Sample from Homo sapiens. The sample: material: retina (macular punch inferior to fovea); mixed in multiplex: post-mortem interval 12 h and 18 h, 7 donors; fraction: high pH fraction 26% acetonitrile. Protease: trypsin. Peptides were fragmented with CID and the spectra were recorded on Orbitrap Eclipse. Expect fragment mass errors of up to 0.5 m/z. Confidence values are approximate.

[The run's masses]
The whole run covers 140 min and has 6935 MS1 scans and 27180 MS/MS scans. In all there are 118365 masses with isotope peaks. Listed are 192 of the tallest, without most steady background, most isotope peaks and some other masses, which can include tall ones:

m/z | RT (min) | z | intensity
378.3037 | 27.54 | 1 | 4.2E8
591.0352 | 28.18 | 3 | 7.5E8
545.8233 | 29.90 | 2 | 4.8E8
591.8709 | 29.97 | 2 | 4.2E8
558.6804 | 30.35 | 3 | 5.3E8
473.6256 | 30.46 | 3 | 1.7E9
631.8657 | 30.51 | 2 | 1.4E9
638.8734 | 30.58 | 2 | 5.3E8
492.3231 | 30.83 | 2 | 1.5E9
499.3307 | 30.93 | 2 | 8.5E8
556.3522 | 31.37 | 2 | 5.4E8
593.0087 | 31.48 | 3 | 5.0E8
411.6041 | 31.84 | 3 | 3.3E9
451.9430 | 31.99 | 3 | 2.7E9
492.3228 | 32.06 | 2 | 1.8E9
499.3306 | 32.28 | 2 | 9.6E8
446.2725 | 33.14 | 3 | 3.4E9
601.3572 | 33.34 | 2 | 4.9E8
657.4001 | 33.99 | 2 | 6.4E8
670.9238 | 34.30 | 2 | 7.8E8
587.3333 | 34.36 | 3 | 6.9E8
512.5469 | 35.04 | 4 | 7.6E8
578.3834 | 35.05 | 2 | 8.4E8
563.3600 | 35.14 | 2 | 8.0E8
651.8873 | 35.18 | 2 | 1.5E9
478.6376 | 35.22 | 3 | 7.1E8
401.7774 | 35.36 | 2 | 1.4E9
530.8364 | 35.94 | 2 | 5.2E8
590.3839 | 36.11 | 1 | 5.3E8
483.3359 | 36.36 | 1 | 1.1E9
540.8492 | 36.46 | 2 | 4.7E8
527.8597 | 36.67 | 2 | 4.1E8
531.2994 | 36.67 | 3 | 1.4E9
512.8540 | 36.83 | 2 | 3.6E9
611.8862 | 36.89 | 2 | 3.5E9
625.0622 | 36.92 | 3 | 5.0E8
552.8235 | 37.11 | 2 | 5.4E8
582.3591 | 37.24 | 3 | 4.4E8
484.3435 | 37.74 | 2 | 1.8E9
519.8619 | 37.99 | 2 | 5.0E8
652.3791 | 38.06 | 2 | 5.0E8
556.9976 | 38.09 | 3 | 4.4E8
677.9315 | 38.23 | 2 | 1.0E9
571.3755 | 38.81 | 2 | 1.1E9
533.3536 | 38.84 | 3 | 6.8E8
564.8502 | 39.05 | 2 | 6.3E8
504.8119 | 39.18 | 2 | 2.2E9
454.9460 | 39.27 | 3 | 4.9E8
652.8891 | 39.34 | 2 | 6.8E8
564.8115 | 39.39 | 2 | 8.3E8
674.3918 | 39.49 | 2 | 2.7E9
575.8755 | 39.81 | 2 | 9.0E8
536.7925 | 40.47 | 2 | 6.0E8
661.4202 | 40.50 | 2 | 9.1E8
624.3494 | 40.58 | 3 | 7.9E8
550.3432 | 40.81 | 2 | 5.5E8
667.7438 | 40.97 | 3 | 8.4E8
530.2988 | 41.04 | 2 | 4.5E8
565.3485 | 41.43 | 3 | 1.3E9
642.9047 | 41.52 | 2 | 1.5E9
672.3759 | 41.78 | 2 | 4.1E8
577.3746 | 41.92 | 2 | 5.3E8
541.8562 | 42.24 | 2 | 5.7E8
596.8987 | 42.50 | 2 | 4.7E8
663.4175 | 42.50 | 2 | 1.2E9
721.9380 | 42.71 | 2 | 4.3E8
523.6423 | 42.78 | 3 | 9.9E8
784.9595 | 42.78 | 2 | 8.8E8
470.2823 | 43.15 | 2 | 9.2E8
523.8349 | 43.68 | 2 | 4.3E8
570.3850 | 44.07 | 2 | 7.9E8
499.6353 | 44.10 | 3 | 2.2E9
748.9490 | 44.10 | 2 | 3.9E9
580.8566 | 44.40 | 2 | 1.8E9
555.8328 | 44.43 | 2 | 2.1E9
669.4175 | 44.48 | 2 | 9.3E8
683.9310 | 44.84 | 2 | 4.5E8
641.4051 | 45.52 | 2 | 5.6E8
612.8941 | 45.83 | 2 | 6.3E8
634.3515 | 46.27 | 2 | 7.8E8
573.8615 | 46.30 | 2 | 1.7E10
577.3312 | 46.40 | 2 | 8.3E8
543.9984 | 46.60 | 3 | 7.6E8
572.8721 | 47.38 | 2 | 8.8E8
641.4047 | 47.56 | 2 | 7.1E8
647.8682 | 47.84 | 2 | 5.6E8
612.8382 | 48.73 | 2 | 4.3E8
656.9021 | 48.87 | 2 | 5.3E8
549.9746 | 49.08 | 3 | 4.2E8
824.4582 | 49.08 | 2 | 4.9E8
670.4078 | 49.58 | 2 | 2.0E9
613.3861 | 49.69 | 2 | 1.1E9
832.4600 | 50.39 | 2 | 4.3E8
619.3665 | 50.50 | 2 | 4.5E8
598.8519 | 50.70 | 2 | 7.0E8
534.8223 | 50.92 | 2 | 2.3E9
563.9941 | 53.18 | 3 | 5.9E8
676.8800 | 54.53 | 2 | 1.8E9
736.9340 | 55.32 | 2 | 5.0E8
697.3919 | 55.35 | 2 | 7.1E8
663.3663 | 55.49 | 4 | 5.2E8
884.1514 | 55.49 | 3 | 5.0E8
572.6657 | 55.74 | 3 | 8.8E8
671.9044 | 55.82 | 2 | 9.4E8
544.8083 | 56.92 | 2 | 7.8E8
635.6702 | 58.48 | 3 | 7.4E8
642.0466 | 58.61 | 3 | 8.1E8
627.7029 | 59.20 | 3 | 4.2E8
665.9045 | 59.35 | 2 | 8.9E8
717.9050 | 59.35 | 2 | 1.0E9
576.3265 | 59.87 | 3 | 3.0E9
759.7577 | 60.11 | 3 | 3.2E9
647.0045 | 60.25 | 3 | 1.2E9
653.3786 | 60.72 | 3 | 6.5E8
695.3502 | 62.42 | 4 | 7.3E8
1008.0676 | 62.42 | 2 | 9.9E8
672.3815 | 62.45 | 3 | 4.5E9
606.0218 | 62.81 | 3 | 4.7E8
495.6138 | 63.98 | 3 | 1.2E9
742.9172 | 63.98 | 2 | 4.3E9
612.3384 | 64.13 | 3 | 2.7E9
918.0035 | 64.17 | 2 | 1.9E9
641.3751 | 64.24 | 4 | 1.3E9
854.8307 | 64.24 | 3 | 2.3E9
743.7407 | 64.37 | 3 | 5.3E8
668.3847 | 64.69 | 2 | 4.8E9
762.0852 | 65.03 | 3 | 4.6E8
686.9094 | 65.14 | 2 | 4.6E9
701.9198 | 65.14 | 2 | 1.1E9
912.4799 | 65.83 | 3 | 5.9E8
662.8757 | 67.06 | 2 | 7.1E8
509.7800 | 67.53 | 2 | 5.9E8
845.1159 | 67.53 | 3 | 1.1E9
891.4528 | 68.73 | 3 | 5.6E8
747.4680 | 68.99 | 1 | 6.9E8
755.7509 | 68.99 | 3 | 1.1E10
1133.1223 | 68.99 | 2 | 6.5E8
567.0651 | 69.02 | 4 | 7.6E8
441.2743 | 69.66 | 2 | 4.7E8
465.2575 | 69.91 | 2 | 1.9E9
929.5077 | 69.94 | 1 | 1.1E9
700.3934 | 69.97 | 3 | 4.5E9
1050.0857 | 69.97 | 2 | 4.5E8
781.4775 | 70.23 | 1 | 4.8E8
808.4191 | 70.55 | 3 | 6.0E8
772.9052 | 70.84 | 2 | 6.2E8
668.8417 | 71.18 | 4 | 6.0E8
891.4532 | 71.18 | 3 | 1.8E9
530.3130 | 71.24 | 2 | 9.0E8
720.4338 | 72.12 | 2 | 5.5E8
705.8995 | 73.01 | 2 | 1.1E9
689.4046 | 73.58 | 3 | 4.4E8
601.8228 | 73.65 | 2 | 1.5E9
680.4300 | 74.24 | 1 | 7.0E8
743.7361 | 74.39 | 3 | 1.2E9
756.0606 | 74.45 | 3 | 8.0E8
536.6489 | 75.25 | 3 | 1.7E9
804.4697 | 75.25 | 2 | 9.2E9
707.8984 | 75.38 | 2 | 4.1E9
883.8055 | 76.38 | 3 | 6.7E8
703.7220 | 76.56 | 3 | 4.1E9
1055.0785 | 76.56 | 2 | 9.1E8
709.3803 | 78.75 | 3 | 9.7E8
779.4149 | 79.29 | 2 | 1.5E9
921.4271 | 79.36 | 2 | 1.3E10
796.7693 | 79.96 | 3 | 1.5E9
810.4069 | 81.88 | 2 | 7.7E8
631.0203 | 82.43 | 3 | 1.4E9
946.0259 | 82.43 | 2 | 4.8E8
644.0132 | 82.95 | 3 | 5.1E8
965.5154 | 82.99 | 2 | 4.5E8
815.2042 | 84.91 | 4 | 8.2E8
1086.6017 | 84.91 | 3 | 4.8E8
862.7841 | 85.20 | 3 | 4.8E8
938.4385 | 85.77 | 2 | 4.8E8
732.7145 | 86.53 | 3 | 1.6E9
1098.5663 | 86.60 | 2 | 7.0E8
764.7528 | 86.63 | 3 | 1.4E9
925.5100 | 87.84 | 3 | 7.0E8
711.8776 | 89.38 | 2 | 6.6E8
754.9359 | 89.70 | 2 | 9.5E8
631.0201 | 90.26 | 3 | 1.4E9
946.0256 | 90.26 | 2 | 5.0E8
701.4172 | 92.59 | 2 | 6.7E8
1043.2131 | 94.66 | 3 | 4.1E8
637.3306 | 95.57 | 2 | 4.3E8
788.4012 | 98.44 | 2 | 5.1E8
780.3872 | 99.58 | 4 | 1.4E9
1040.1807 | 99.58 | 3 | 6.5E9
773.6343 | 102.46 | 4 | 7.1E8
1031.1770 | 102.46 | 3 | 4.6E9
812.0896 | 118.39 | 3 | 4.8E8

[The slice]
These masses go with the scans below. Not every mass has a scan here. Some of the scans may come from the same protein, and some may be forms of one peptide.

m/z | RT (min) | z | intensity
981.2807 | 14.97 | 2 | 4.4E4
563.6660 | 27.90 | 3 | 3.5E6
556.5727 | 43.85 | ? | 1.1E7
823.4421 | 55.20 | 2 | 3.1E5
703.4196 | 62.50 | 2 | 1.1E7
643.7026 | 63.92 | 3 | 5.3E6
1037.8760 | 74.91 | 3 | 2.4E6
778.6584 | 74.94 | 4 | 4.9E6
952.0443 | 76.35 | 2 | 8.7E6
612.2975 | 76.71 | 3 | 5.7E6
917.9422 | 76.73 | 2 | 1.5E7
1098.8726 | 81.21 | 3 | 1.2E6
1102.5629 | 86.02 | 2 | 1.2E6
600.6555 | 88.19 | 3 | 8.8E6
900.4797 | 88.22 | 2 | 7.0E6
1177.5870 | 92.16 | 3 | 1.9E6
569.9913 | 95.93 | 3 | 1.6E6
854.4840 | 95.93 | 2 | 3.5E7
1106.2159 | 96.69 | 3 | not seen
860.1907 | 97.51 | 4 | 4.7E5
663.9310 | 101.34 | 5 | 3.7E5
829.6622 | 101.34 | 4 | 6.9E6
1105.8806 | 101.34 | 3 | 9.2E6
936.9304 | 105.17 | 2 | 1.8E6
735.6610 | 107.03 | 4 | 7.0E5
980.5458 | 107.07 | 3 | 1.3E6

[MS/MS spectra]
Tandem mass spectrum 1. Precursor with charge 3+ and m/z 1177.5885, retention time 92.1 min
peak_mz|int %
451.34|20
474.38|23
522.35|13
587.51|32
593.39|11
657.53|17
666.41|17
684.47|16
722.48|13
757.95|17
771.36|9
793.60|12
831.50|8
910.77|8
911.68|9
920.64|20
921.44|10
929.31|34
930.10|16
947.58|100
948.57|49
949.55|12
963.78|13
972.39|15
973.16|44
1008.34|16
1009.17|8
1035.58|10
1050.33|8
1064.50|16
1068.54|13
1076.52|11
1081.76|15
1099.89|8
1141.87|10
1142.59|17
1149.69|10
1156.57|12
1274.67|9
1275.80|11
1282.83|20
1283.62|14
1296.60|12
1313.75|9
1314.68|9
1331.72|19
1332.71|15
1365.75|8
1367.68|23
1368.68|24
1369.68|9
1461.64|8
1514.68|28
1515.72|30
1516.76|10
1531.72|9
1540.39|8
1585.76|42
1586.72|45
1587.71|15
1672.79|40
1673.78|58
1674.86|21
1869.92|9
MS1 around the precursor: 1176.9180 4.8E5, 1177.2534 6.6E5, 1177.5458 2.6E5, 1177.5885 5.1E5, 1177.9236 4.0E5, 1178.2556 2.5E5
Best hit: [+304.2071]-WNSNDFIDAFASPVEAEGTPEPGAEAAK[+304.2071] at M+2
Conf.: secure
Protein: Membrane-associated phosphatidylinositol transfer protein 1 (PITPNM1, O00562)
Peak assignments: y(1)+ 451.34, y(7)++ 474.38, y(2)+ 522.35, y(9)++ 587.51, y(3)+ 593.39, y(11)++ 666.41, b(9)++ 684.47, y(4)+ 722.48, y(5)+ or b(11)++ 793.60, y(16)++ 929.31, y(7)+ 947.58, y(7)+ iso1 948.57, y(17)++ 972.39, y(18)++ 1008.34, b(6)+ 1068.54, y(8)+ 1076.52, y(19)++ 1081.76, b(17)++ 1099.89, y(9)-NH3+ 1156.57, y(10)+ 1274.67, b(21)-H2O++ 1282.83, b(8)+ 1296.60, y(11)-H2O+ 1313.75, y(11)+ 1331.72, y(11)+ iso1 1332.71, b(9)+ 1367.68, b(23)++ 1368.68, b(10)+ 1514.68, b(10)+ iso1 1515.72, y(13)+ 1531.72, b(11)+ 1585.76, b(11)+ iso1 1586.72, b(12)+ 1672.79

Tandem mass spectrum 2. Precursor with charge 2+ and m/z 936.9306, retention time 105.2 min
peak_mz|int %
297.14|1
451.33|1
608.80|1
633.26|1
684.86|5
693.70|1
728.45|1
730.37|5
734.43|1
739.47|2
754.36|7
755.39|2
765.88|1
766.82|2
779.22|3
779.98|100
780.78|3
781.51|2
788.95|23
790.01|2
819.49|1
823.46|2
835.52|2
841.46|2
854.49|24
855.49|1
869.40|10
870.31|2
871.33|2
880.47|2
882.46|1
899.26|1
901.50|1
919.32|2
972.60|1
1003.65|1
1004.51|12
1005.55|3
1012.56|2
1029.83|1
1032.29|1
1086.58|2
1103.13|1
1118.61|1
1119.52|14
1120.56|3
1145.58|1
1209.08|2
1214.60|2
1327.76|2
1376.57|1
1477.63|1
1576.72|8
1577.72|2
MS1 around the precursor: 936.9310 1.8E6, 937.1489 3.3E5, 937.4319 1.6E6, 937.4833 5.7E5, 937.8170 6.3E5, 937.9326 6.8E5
Best hit: [+304.2071]-MYELYDPC[+57.0215]TVMF
Conf.: secure
Protein: Thioredoxin-like protein 4A (TXNL4A, P83876)
Peak assignments: y(2)+ 297.14, y(6)+ 754.36, y(6)+ iso1 755.39, y(7)+ 869.40, y(7)+ iso1 870.31, b(5)+ 1004.51, b(5)+ iso1 1005.55, b(6)+ 1119.52, b(6)+ iso1 1120.56, b(9)+ 1477.63, b(10)+ 1576.72, b(10)+ iso1 1577.72

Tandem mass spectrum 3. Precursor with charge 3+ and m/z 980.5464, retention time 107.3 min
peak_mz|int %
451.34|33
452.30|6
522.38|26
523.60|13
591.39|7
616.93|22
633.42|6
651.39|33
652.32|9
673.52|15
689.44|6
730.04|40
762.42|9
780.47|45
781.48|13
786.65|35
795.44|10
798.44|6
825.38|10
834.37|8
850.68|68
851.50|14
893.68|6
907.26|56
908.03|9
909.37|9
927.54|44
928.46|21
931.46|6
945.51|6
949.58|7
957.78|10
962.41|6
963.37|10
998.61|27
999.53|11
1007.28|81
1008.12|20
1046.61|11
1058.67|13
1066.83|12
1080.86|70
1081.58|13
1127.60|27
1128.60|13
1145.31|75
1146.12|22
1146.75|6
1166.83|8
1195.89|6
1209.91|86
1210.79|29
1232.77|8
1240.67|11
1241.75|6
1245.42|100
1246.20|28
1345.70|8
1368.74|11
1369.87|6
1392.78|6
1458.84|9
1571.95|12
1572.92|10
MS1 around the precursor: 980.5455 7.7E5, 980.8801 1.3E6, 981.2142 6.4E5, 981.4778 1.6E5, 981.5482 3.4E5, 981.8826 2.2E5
Best hit: [+304.2071]-LRDLEDADLLIQLEAFEEAK[+304.2071]
Conf.: secure
Protein: Inverted formin-2 (INF2, Q27J81)
Peak assignments: y(1)+ 451.34, y(1)+ iso1 452.30, y(2)+ 522.38, b(8)++ 616.93, y(3)-H2O+ 633.42, y(3)+ 651.39, y(3)+ iso1 652.32, b(9)++ 673.52, b(3)+ 689.44, b(10)++ 730.04, y(4)-H2O+ 762.42, y(4)+ 780.47, y(4)+ iso1 781.48, b(11)++ 786.65, y(11)++ 798.44, b(12)++ 850.68, b(13)++ 907.26, y(5)+ 927.54, y(5)+ iso1 928.46, b(5)+ 931.46, y(6)+ 998.61, y(6)+ iso1 999.53, b(15)++ 1007.28, b(6)+ 1046.61, b(16)++ 1080.86, y(7)+ 1127.60, y(7)+ iso1 1128.60, b(17)++ 1145.31, b(18)++ 1209.91, b(8)+ 1232.77, y(8)+ 1240.67, y(8)+ iso1 1241.75, b(19)++ 1245.42, b(9)+ 1345.70, y(9)+ 1368.74, y(9)+ iso1 1369.87, b(10)+ 1458.84, b(11)+ 1571.95, b(11)+ iso1 1572.92

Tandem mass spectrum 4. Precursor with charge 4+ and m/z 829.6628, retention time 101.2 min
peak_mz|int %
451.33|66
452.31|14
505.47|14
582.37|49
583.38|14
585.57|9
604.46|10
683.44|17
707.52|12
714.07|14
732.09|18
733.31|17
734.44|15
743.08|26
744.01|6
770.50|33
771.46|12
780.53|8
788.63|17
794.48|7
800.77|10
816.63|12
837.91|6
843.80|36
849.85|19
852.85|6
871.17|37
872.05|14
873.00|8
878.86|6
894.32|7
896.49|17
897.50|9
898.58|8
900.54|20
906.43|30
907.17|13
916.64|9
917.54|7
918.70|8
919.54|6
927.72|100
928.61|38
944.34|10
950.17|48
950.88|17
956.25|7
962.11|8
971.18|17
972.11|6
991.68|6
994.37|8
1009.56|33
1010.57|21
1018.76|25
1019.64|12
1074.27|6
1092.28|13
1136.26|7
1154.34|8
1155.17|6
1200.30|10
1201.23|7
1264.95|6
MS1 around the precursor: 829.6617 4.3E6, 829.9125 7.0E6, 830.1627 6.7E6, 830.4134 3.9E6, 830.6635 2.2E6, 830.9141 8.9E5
Best hit: [+304.2071]-ELADYLC[+57.0215]EDAQQLSLEDTFSTMK[+304.2071]
Conf.: secure
Protein: Inverted formin-2 (INF2, Q27J81)
Peak assignments: y(1)+ 451.33, y(1)+ iso1 452.31, b(6)++ 505.47, y(2)+ 582.37, y(2)+ iso1 583.38, y(3)+ 683.44, b(9)++ 707.52, y(10)++ 732.09, y(4)+ 770.50, y(4)+ iso1 771.46, y(11)++ 788.63, b(12)++ 871.17, b(5)+ 896.49, b(5)+ iso1 897.50, y(5)-NH3+ 900.54, y(13)++ 916.64, b(13)-H2O++ 918.70, b(13)++ 927.72, b(14)-H2O++ 962.11, b(14)++ 971.18, b(6)+ or y(15)++ 1009.56, b(15)-H2O++ or y(6)+ 1018.76, y(16)++ 1074.27, b(16)++ 1092.28, y(17)++ 1154.34, b(18)++ 1200.30

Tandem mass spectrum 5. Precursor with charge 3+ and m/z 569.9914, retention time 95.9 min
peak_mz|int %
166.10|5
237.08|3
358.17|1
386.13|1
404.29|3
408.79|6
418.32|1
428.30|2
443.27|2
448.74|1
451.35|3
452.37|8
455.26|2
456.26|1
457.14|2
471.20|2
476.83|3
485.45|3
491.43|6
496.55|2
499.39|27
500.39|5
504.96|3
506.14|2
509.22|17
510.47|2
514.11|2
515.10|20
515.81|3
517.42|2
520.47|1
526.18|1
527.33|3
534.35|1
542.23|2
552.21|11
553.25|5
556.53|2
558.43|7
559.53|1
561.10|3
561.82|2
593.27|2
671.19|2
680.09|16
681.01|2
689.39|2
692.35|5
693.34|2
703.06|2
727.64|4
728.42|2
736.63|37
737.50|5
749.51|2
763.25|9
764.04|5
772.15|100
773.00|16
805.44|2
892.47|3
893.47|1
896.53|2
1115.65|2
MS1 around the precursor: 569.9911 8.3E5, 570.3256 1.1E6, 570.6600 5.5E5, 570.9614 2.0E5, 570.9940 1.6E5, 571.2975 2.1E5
Best hit: [+304.2071]-VIGNQSLVNELAF
Conf.: probable
Protein: Delta(3,5)-Delta(2,4)-dienoyl-CoA isomerase, mitochondrial (ECH1, Q13011)
Peak assignments: y(1)+ 166.10, y(2)+ 237.08, b(1)+ 404.29, b(6)++ 452.37, b(2)-H2O+ 499.39, b(2)-H2O+ iso1 500.39, b(7)++ 509.22, b(2)+ 517.42, b(8)++ 558.43, b(10)++ 680.09, y(6)+ 692.35, y(6)+ iso1 693.34, b(11)++ 736.63, b(12)-H2O++ 763.25, b(12)++ 772.15, y(8)+ 892.47, y(8)+ iso1 893.47

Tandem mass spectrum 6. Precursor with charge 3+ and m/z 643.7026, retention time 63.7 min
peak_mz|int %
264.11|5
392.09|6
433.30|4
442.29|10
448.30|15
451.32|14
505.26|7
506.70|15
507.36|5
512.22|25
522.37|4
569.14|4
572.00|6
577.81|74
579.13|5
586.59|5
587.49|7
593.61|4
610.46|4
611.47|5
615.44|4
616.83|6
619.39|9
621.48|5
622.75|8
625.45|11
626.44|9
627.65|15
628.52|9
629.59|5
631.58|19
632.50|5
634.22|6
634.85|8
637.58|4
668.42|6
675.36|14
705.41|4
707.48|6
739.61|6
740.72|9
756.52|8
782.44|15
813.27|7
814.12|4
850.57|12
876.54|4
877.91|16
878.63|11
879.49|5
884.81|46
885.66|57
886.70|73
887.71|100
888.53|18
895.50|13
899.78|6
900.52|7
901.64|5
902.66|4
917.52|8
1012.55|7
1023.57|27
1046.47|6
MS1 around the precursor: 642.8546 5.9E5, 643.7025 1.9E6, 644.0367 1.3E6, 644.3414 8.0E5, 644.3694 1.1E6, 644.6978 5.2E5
Best hit: [+304.2071]-LQEIEEFK[+304.2071]ER
Conf.: probable
Protein: Protein PET100 homolog, mitochondrial (PET100, P0DJ07)
Peak assignments: y(4)++ 442.29, y(5)++ 506.70, b(3)+ 675.36, y(9)++ 756.52, b(9)++ 877.91, b(5)+ 917.52, y(5)+ 1012.55, b(6)+ 1046.47

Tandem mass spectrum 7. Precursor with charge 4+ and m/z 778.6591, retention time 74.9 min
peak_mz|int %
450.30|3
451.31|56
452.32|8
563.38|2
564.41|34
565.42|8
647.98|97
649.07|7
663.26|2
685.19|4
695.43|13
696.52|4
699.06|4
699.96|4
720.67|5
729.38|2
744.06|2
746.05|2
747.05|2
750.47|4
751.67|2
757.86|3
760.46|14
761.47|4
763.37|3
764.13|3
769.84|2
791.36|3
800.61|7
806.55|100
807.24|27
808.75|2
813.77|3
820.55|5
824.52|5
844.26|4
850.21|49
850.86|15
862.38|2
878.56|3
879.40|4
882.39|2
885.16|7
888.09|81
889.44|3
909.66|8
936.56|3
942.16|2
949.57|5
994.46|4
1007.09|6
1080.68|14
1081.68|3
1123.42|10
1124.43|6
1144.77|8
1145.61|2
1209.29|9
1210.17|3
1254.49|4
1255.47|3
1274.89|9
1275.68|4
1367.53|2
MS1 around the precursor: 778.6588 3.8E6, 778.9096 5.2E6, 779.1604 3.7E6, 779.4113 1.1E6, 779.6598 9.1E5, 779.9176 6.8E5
Best hit: [+304.2071]-DDQGAAK[+304.2071]PFTEEDFQEMIK[+304.2071]
Conf.: secure
Protein: MAGUK p55 subfamily member 7 (MPP7, Q5T2T1)
Peak assignments: y(1)+ 451.31, y(1)+ iso1 452.32, y(2)+ 564.41, y(2)+ iso1 565.42, b(7)++ 647.98, b(3)+ 663.26, y(3)+ 695.43, b(5)+ 791.36, y(4)-H2O+ or b(16)+++ 806.55, b(10)++ 820.55, y(4)+ 824.52, b(6)+ 862.38, b(11)++ 885.16, y(12)++ 909.66, b(12)++ 949.57, b(13)++ 1007.09, b(14)++ 1080.68, b(15)++ 1144.77, b(16)++ 1209.29, b(17)++ 1274.89

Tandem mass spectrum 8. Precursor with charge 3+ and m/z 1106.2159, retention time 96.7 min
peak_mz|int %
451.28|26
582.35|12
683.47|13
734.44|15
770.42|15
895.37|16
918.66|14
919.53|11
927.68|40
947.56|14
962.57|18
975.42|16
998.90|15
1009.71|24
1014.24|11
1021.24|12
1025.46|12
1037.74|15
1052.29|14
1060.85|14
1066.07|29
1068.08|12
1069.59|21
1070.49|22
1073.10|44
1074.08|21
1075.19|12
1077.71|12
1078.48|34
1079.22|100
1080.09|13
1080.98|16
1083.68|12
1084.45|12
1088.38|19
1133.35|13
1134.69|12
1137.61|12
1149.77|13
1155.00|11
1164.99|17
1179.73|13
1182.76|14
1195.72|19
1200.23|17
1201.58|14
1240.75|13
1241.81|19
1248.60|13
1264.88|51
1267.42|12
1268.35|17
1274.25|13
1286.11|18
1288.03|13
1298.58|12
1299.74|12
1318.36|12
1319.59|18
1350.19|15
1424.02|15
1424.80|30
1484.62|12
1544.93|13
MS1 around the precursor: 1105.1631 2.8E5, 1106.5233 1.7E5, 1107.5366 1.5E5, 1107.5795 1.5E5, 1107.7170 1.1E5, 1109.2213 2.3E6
Best hit: [+304.2071]-ELADYLC[+57.0215]EDAQQLSLEDTFSTMK[+304.2071] at M+1
Conf.: probable
Protein: Inverted formin-2 (INF2, Q27J81)
Peak assignments: y(1)+ 451.28, y(2)+ 582.35, y(3)+ 683.47, y(4)+ 770.42, b(13)-H2O++ 918.66, b(13)++ 927.68, y(15)++ or b(6)+ 1009.71, b(17)++ 1149.77, b(18)++ 1200.23, b(19)-H2O++ 1264.88, b(8)+ 1298.58, b(8)+ iso1 1299.74, b(10)+ 1484.62

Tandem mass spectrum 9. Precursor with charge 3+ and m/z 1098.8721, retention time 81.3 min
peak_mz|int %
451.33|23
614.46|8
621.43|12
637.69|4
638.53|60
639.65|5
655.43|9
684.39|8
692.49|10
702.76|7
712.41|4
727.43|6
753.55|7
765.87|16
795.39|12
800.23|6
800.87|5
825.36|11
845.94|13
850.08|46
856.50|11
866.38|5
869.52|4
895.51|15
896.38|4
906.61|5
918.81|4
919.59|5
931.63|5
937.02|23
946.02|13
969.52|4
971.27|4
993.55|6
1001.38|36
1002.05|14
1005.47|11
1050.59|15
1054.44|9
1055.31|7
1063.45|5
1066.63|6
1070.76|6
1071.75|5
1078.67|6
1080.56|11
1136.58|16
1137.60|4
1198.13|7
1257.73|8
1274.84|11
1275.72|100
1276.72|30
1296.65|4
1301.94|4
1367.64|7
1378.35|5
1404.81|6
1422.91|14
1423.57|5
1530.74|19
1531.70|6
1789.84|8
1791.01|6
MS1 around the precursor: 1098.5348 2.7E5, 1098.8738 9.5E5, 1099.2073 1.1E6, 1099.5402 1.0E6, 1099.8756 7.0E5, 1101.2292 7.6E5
Best hit: [+304.2071]-MTEEPLMC[+57.0215]AYC[+57.0215]VTEPGAGSDVAGIK[+304.2071]
Conf.: secure
Protein: Medium-chain specific acyl-CoA dehydrogenase, mitochondrial (ACADM, P11310)
Peak assignments: y(1)+ 451.33, y(3)+ 621.43, y(11)++ 638.53, y(4)+ 692.49, y(12)++ 702.76, y(13)++ 753.55, b(10)++ 765.87, b(4)+ 795.39, b(11)++ 845.94, b(12)++ 895.51, y(6)+ 906.61, b(13)-H2O++ 937.02, b(13)++ 946.02, y(7)+ 993.55, b(14)-H2O++ 1001.38, b(6)+ 1005.47, y(8)+ 1050.59, b(16)-H2O++ 1078.67, b(7)+ 1136.58, b(7)+ iso1 1137.60, y(11)-H2O+ 1257.73, y(11)+ 1275.72, y(11)+ iso1 1276.72, b(8)+ 1296.65, b(9)+ 1367.64, y(12)+ 1404.81, b(24)++ 1422.91, b(10)+ 1530.74, b(10)+ iso1 1531.70, b(12)+ 1789.84, b(12)+ iso1 1791.01

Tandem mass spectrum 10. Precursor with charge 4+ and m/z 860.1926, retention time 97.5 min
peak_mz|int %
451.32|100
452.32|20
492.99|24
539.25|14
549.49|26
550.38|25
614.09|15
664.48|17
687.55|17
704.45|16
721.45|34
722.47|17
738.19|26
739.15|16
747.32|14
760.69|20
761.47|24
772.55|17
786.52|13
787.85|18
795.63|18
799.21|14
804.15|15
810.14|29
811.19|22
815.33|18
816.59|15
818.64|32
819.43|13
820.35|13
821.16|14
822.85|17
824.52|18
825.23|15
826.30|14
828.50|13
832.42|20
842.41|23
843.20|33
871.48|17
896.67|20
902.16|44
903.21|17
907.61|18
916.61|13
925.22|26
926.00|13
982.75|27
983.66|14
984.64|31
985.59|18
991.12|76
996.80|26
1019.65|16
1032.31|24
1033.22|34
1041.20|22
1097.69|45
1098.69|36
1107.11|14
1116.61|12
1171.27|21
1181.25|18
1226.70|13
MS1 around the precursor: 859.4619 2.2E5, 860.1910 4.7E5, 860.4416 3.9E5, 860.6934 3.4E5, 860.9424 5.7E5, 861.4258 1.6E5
Best hit: [+304.2071]-PIQEVLIEM[+15.9949]TDGGVDYSFEC[+57.0215]IGNVK[+304.2071]
Conf.: secure
Protein: Alcohol dehydrogenase class-3 (ADH5, P11766)
Peak assignments: y(1)+ 451.32, y(1)+ iso1 452.32, y(2)+ 550.38, y(3)+ 664.48, y(4)-NH3+ 704.45, y(4)+ 721.45, y(4)+ iso1 722.47, b(4)+ 772.55, y(11)++ 818.64, b(5)+ 871.48, y(13)++ 896.67, b(14)++ 902.16, y(14)++ 925.22, y(15)++ 982.75, b(6)+ 984.64, b(6)+ iso1 985.59, y(16)++ 1033.22, b(16)++ 1041.20, b(7)+ 1097.69, b(7)+ iso1 1098.69, y(18)++ 1171.27, b(8)+ 1226.70

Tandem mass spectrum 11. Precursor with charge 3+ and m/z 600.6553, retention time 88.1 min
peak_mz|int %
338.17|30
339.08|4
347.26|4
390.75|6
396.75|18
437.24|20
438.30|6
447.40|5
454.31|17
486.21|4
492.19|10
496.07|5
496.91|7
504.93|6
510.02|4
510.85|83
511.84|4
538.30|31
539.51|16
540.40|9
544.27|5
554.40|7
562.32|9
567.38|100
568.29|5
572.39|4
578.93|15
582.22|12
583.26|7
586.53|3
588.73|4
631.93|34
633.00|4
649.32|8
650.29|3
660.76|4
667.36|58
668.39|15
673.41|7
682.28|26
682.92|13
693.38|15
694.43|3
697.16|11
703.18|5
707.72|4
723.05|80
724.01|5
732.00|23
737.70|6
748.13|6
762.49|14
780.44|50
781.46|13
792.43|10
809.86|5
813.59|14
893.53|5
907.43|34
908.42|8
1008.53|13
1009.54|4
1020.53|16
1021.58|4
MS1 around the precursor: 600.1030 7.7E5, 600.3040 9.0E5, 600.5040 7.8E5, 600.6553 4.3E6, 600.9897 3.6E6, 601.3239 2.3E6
Best hit: [+304.2071]-QEMVDIIETVYR
Conf.: secure
Protein: Thioredoxin-like protein 4A (TXNL4A, P83876)
Peak assignments: y(2)+ 338.17, y(6)++ 390.75, b(4)++ 396.75, y(3)+ 437.24, y(3)+ iso1 438.30, y(7)++ 447.40, b(5)++ 454.31, y(8)++ 504.93, b(6)++ 510.85, y(4)+ 538.30, b(2)-H2O+ 544.27, y(9)++ 554.40, b(2)+ 562.32, b(7)++ 567.38, b(8)++ 631.93, y(5)-H2O+ 649.32, y(5)+ 667.36, y(5)+ iso1 668.39, b(9)++ 682.28, b(3)+ 693.38, b(3)+ iso1 694.43, b(10)-H2O++ 723.05, b(10)++ 732.00, y(6)+ 780.44, y(6)+ iso1 781.46, b(4)+ 792.43, b(11)++ 813.59, y(7)+ 893.53, b(5)+ 907.43, b(5)+ iso1 908.42, y(8)+ 1008.53, y(8)+ iso1 1009.54, b(6)+ 1020.53, b(6)+ iso1 1021.58

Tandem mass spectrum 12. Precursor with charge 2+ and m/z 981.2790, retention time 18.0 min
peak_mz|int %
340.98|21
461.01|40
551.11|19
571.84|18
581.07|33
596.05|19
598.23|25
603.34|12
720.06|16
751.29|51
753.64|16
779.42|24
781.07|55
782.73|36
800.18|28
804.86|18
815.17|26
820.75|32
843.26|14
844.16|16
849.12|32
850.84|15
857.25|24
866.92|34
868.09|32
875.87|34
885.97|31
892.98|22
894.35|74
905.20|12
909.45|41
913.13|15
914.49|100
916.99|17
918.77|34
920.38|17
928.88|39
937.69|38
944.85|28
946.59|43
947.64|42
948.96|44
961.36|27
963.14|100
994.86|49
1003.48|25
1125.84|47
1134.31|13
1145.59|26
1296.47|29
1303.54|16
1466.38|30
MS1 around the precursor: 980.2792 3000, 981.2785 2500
Best hit: unassigned

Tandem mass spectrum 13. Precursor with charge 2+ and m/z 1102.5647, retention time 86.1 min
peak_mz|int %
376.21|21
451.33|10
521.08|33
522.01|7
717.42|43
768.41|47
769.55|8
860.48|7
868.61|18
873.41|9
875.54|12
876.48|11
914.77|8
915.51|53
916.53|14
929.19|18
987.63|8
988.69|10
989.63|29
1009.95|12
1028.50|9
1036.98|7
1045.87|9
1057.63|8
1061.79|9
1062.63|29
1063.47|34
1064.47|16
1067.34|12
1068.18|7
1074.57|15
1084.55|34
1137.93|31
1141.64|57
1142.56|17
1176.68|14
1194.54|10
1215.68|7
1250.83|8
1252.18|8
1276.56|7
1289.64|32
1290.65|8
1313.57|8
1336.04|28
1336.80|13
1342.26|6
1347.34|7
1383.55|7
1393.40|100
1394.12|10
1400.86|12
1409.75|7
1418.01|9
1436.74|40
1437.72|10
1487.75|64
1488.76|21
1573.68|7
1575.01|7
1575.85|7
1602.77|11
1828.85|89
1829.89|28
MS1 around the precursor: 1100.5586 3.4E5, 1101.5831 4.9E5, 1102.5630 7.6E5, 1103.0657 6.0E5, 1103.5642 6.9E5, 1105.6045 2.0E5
Best hit: [+304.2071]-APEDSSGDLIFPSYFVR
Conf.: secure
Protein: Intermembrane lipid transfer protein VPS13D (VPS13D, Q5THJ4)
Peak assignments: b(1)+ 376.21, b(4)+ 717.42, y(6)+ 768.41, y(6)+ iso1 769.55, b(6)-H2O+ 873.41, y(7)+ 915.51, y(7)+ iso1 916.53, y(8)+ 1028.50, b(8)+ 1063.47, b(8)+ iso1 1064.47, y(9)+ 1141.64, y(9)+ iso1 1142.56, b(9)+ 1176.68, b(10)+ 1289.64, b(10)+ iso1 1290.65, y(11)+ 1313.57, y(12)-NH3+ 1383.55, y(12)+ 1400.86, b(11)+ 1436.74, b(11)+ iso1 1437.72, y(13)+ 1487.75, y(13)+ iso1 1488.76, y(14)+ 1602.77, y(16)+ 1828.85, y(16)+ iso1 1829.89

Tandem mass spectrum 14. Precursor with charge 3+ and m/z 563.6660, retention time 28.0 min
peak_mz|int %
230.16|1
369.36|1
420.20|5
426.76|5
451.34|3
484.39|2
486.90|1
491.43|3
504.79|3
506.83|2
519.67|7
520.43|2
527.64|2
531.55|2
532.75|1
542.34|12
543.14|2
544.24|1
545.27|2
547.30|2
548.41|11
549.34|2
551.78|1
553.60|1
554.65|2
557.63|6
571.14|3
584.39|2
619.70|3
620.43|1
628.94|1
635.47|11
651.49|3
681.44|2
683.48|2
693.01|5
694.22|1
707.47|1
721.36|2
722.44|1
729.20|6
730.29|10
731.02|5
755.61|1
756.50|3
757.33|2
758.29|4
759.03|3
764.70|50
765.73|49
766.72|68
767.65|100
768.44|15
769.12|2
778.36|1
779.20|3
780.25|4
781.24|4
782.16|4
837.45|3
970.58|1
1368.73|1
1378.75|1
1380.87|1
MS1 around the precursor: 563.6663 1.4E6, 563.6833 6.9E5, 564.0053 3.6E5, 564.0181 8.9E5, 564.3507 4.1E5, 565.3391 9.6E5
Best hit: [+304.2071]-QPHNGFRPK[+304.2071]
Conf.: probable
Protein: SPATS2-like protein (SPATS2L, Q9NUQ6)
Peak assignments: y(1)+ 451.34, b(6)-H2O++ 484.39, y(2)+ 548.41, y(2)+ iso1 549.34

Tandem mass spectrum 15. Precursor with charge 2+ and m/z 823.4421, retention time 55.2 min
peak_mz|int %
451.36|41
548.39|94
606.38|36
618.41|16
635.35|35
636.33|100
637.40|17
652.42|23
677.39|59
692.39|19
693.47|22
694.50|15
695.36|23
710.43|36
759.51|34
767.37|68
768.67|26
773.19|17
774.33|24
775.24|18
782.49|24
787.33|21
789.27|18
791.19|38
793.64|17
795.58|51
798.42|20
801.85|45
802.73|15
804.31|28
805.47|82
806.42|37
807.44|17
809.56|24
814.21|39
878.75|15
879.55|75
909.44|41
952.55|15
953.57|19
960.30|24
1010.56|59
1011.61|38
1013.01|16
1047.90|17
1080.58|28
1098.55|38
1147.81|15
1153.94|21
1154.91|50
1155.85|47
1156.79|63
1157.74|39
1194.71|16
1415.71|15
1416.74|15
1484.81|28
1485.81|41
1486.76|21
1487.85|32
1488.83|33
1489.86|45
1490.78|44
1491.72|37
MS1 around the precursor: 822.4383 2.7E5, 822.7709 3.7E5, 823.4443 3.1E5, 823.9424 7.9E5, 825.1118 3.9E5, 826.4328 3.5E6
Best hit: [+304.2071]-SEDMPFSPK[+304.2071]
Conf.: secure
Protein: TP53-binding protein 1 (TP53BP1, Q12888)
Peak assignments: y(1)+ 451.36, y(2)+ 548.39, y(3)-NH3+ or b(3)-H2O+ 618.41, y(3)+ 635.35, b(3)+ 636.33, b(3)+ iso1 637.40, b(4)+ 767.37, y(4)+ 782.49, prec-H2O++ 814.21, y(5)+ 879.55, y(6)+ 1010.56, y(6)+ iso1 1011.61, b(7)-H2O+ 1080.58, b(7)+ 1098.55

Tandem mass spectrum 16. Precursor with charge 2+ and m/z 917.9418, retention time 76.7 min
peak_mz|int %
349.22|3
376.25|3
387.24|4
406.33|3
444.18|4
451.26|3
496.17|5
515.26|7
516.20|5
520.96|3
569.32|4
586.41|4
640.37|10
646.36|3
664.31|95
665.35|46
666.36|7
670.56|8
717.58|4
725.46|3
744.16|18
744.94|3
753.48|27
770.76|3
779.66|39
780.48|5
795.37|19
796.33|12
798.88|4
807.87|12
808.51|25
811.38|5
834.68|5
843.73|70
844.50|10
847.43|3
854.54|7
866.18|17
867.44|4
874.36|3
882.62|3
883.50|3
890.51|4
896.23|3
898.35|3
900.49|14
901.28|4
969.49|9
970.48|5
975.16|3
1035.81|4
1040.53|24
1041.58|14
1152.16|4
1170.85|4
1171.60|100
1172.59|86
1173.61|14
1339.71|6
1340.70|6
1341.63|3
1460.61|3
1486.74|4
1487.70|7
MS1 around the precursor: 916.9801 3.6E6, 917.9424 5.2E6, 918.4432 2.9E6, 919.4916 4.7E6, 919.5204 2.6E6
Best hit: [+304.2071]-ASYGQSAAMPAFAGAM
Conf.: secure
Protein: Prenylcysteine oxidase 1-like (PCYOX1L, Q8NBM8)
Peak assignments: y(4)+ 349.22, b(1)+ 376.25, y(5)+ 496.17, y(7)-H2O+ 646.36, y(7)+ 664.31, y(7)+ iso1 665.35, y(8)+ 795.37, y(8)+ iso1 796.33, b(5)+ 811.38, b(6)+ 898.35, b(7)+ 969.49, b(7)+ iso1 970.48, b(8)+ 1040.53, b(8)+ iso1 1041.58, b(9)+ 1171.60, b(9)+ iso1 1172.59, b(11)+ 1339.71, b(11)+ iso1 1340.70, b(12)+ 1486.74

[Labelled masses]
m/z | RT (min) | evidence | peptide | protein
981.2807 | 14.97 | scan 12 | unknown | -
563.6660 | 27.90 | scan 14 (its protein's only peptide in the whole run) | [+304.2071]-QPHNGFRPK[+304.2071] | SPATS2L (rests on one peptide)
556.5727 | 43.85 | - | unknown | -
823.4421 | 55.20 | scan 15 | [+304.2071]-SEDMPFSPK[+304.2071] | TP53BP1
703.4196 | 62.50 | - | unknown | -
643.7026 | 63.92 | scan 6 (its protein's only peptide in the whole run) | [+304.2071]-LQEIEEFK[+304.2071]ER | PET100 (rests on one peptide)
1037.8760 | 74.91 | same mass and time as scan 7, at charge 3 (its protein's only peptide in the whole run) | [+304.2071]-DDQGAAK[+304.2071]PFTEEDFQEMIK[+304.2071] | MPP7 (rests on one peptide)
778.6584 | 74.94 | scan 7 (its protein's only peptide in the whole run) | [+304.2071]-DDQGAAK[+304.2071]PFTEEDFQEMIK[+304.2071] | MPP7 (rests on one peptide)
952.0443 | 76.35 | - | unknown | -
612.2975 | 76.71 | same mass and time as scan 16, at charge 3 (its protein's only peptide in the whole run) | [+304.2071]-ASYGQSAAMPAFAGAM | PCYOX1L (rests on one peptide)
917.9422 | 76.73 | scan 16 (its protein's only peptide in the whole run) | [+304.2071]-ASYGQSAAMPAFAGAM | PCYOX1L (rests on one peptide)
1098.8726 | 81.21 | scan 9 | [+304.2071]-MTEEPLMC[+57.0215]AYC[+57.0215]VTEPGAGSDVAGIK[+304.2071] | ACADM
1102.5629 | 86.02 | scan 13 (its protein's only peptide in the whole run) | [+304.2071]-APEDSSGDLIFPSYFVR | VPS13D (rests on one peptide)
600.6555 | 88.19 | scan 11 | [+304.2071]-QEMVDIIETVYR | TXNL4A
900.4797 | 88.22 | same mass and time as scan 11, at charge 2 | [+304.2071]-QEMVDIIETVYR | TXNL4A
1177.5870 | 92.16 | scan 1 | [+304.2071]-WNSNDFIDAFASPVEAEGTPEPGAEAAK[+304.2071] at M+2 | PITPNM1
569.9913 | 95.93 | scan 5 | [+304.2071]-VIGNQSLVNELAF | ECH1
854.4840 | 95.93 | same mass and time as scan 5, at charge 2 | [+304.2071]-VIGNQSLVNELAF | ECH1
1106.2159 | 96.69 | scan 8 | [+304.2071]-ELADYLC[+57.0215]EDAQQLSLEDTFSTMK[+304.2071] at M+1 | INF2
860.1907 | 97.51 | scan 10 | [+304.2071]-PIQEVLIEM[+15.9949]TDGGVDYSFEC[+57.0215]IGNVK[+304.2071] | ADH5
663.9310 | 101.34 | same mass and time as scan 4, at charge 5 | [+304.2071]-ELADYLC[+57.0215]EDAQQLSLEDTFSTMK[+304.2071] | INF2
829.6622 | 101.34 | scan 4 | [+304.2071]-ELADYLC[+57.0215]EDAQQLSLEDTFSTMK[+304.2071] | INF2
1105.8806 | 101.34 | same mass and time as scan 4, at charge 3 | [+304.2071]-ELADYLC[+57.0215]EDAQQLSLEDTFSTMK[+304.2071] | INF2
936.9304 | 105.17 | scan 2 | [+304.2071]-MYELYDPC[+57.0215]TVMF | TXNL4A
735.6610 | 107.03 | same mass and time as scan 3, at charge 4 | [+304.2071]-LRDLEDADLLIQLEAFEEAK[+304.2071] | INF2
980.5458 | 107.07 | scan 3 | [+304.2071]-LRDLEDADLLIQLEAFEEAK[+304.2071] | INF2

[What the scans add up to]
- Scans 2 and 11: 2 peptides of Thioredoxin-like protein 4A (TXNL4A, P83876). These scans cover residues 72-83 and 110-121 of its 142 residues.
- Scans 3, 4 and 8: 2 peptides of Inverted formin-2 (INF2, Q27J81). These scans cover residues 233-252 and 892-914 of its 1249 residues.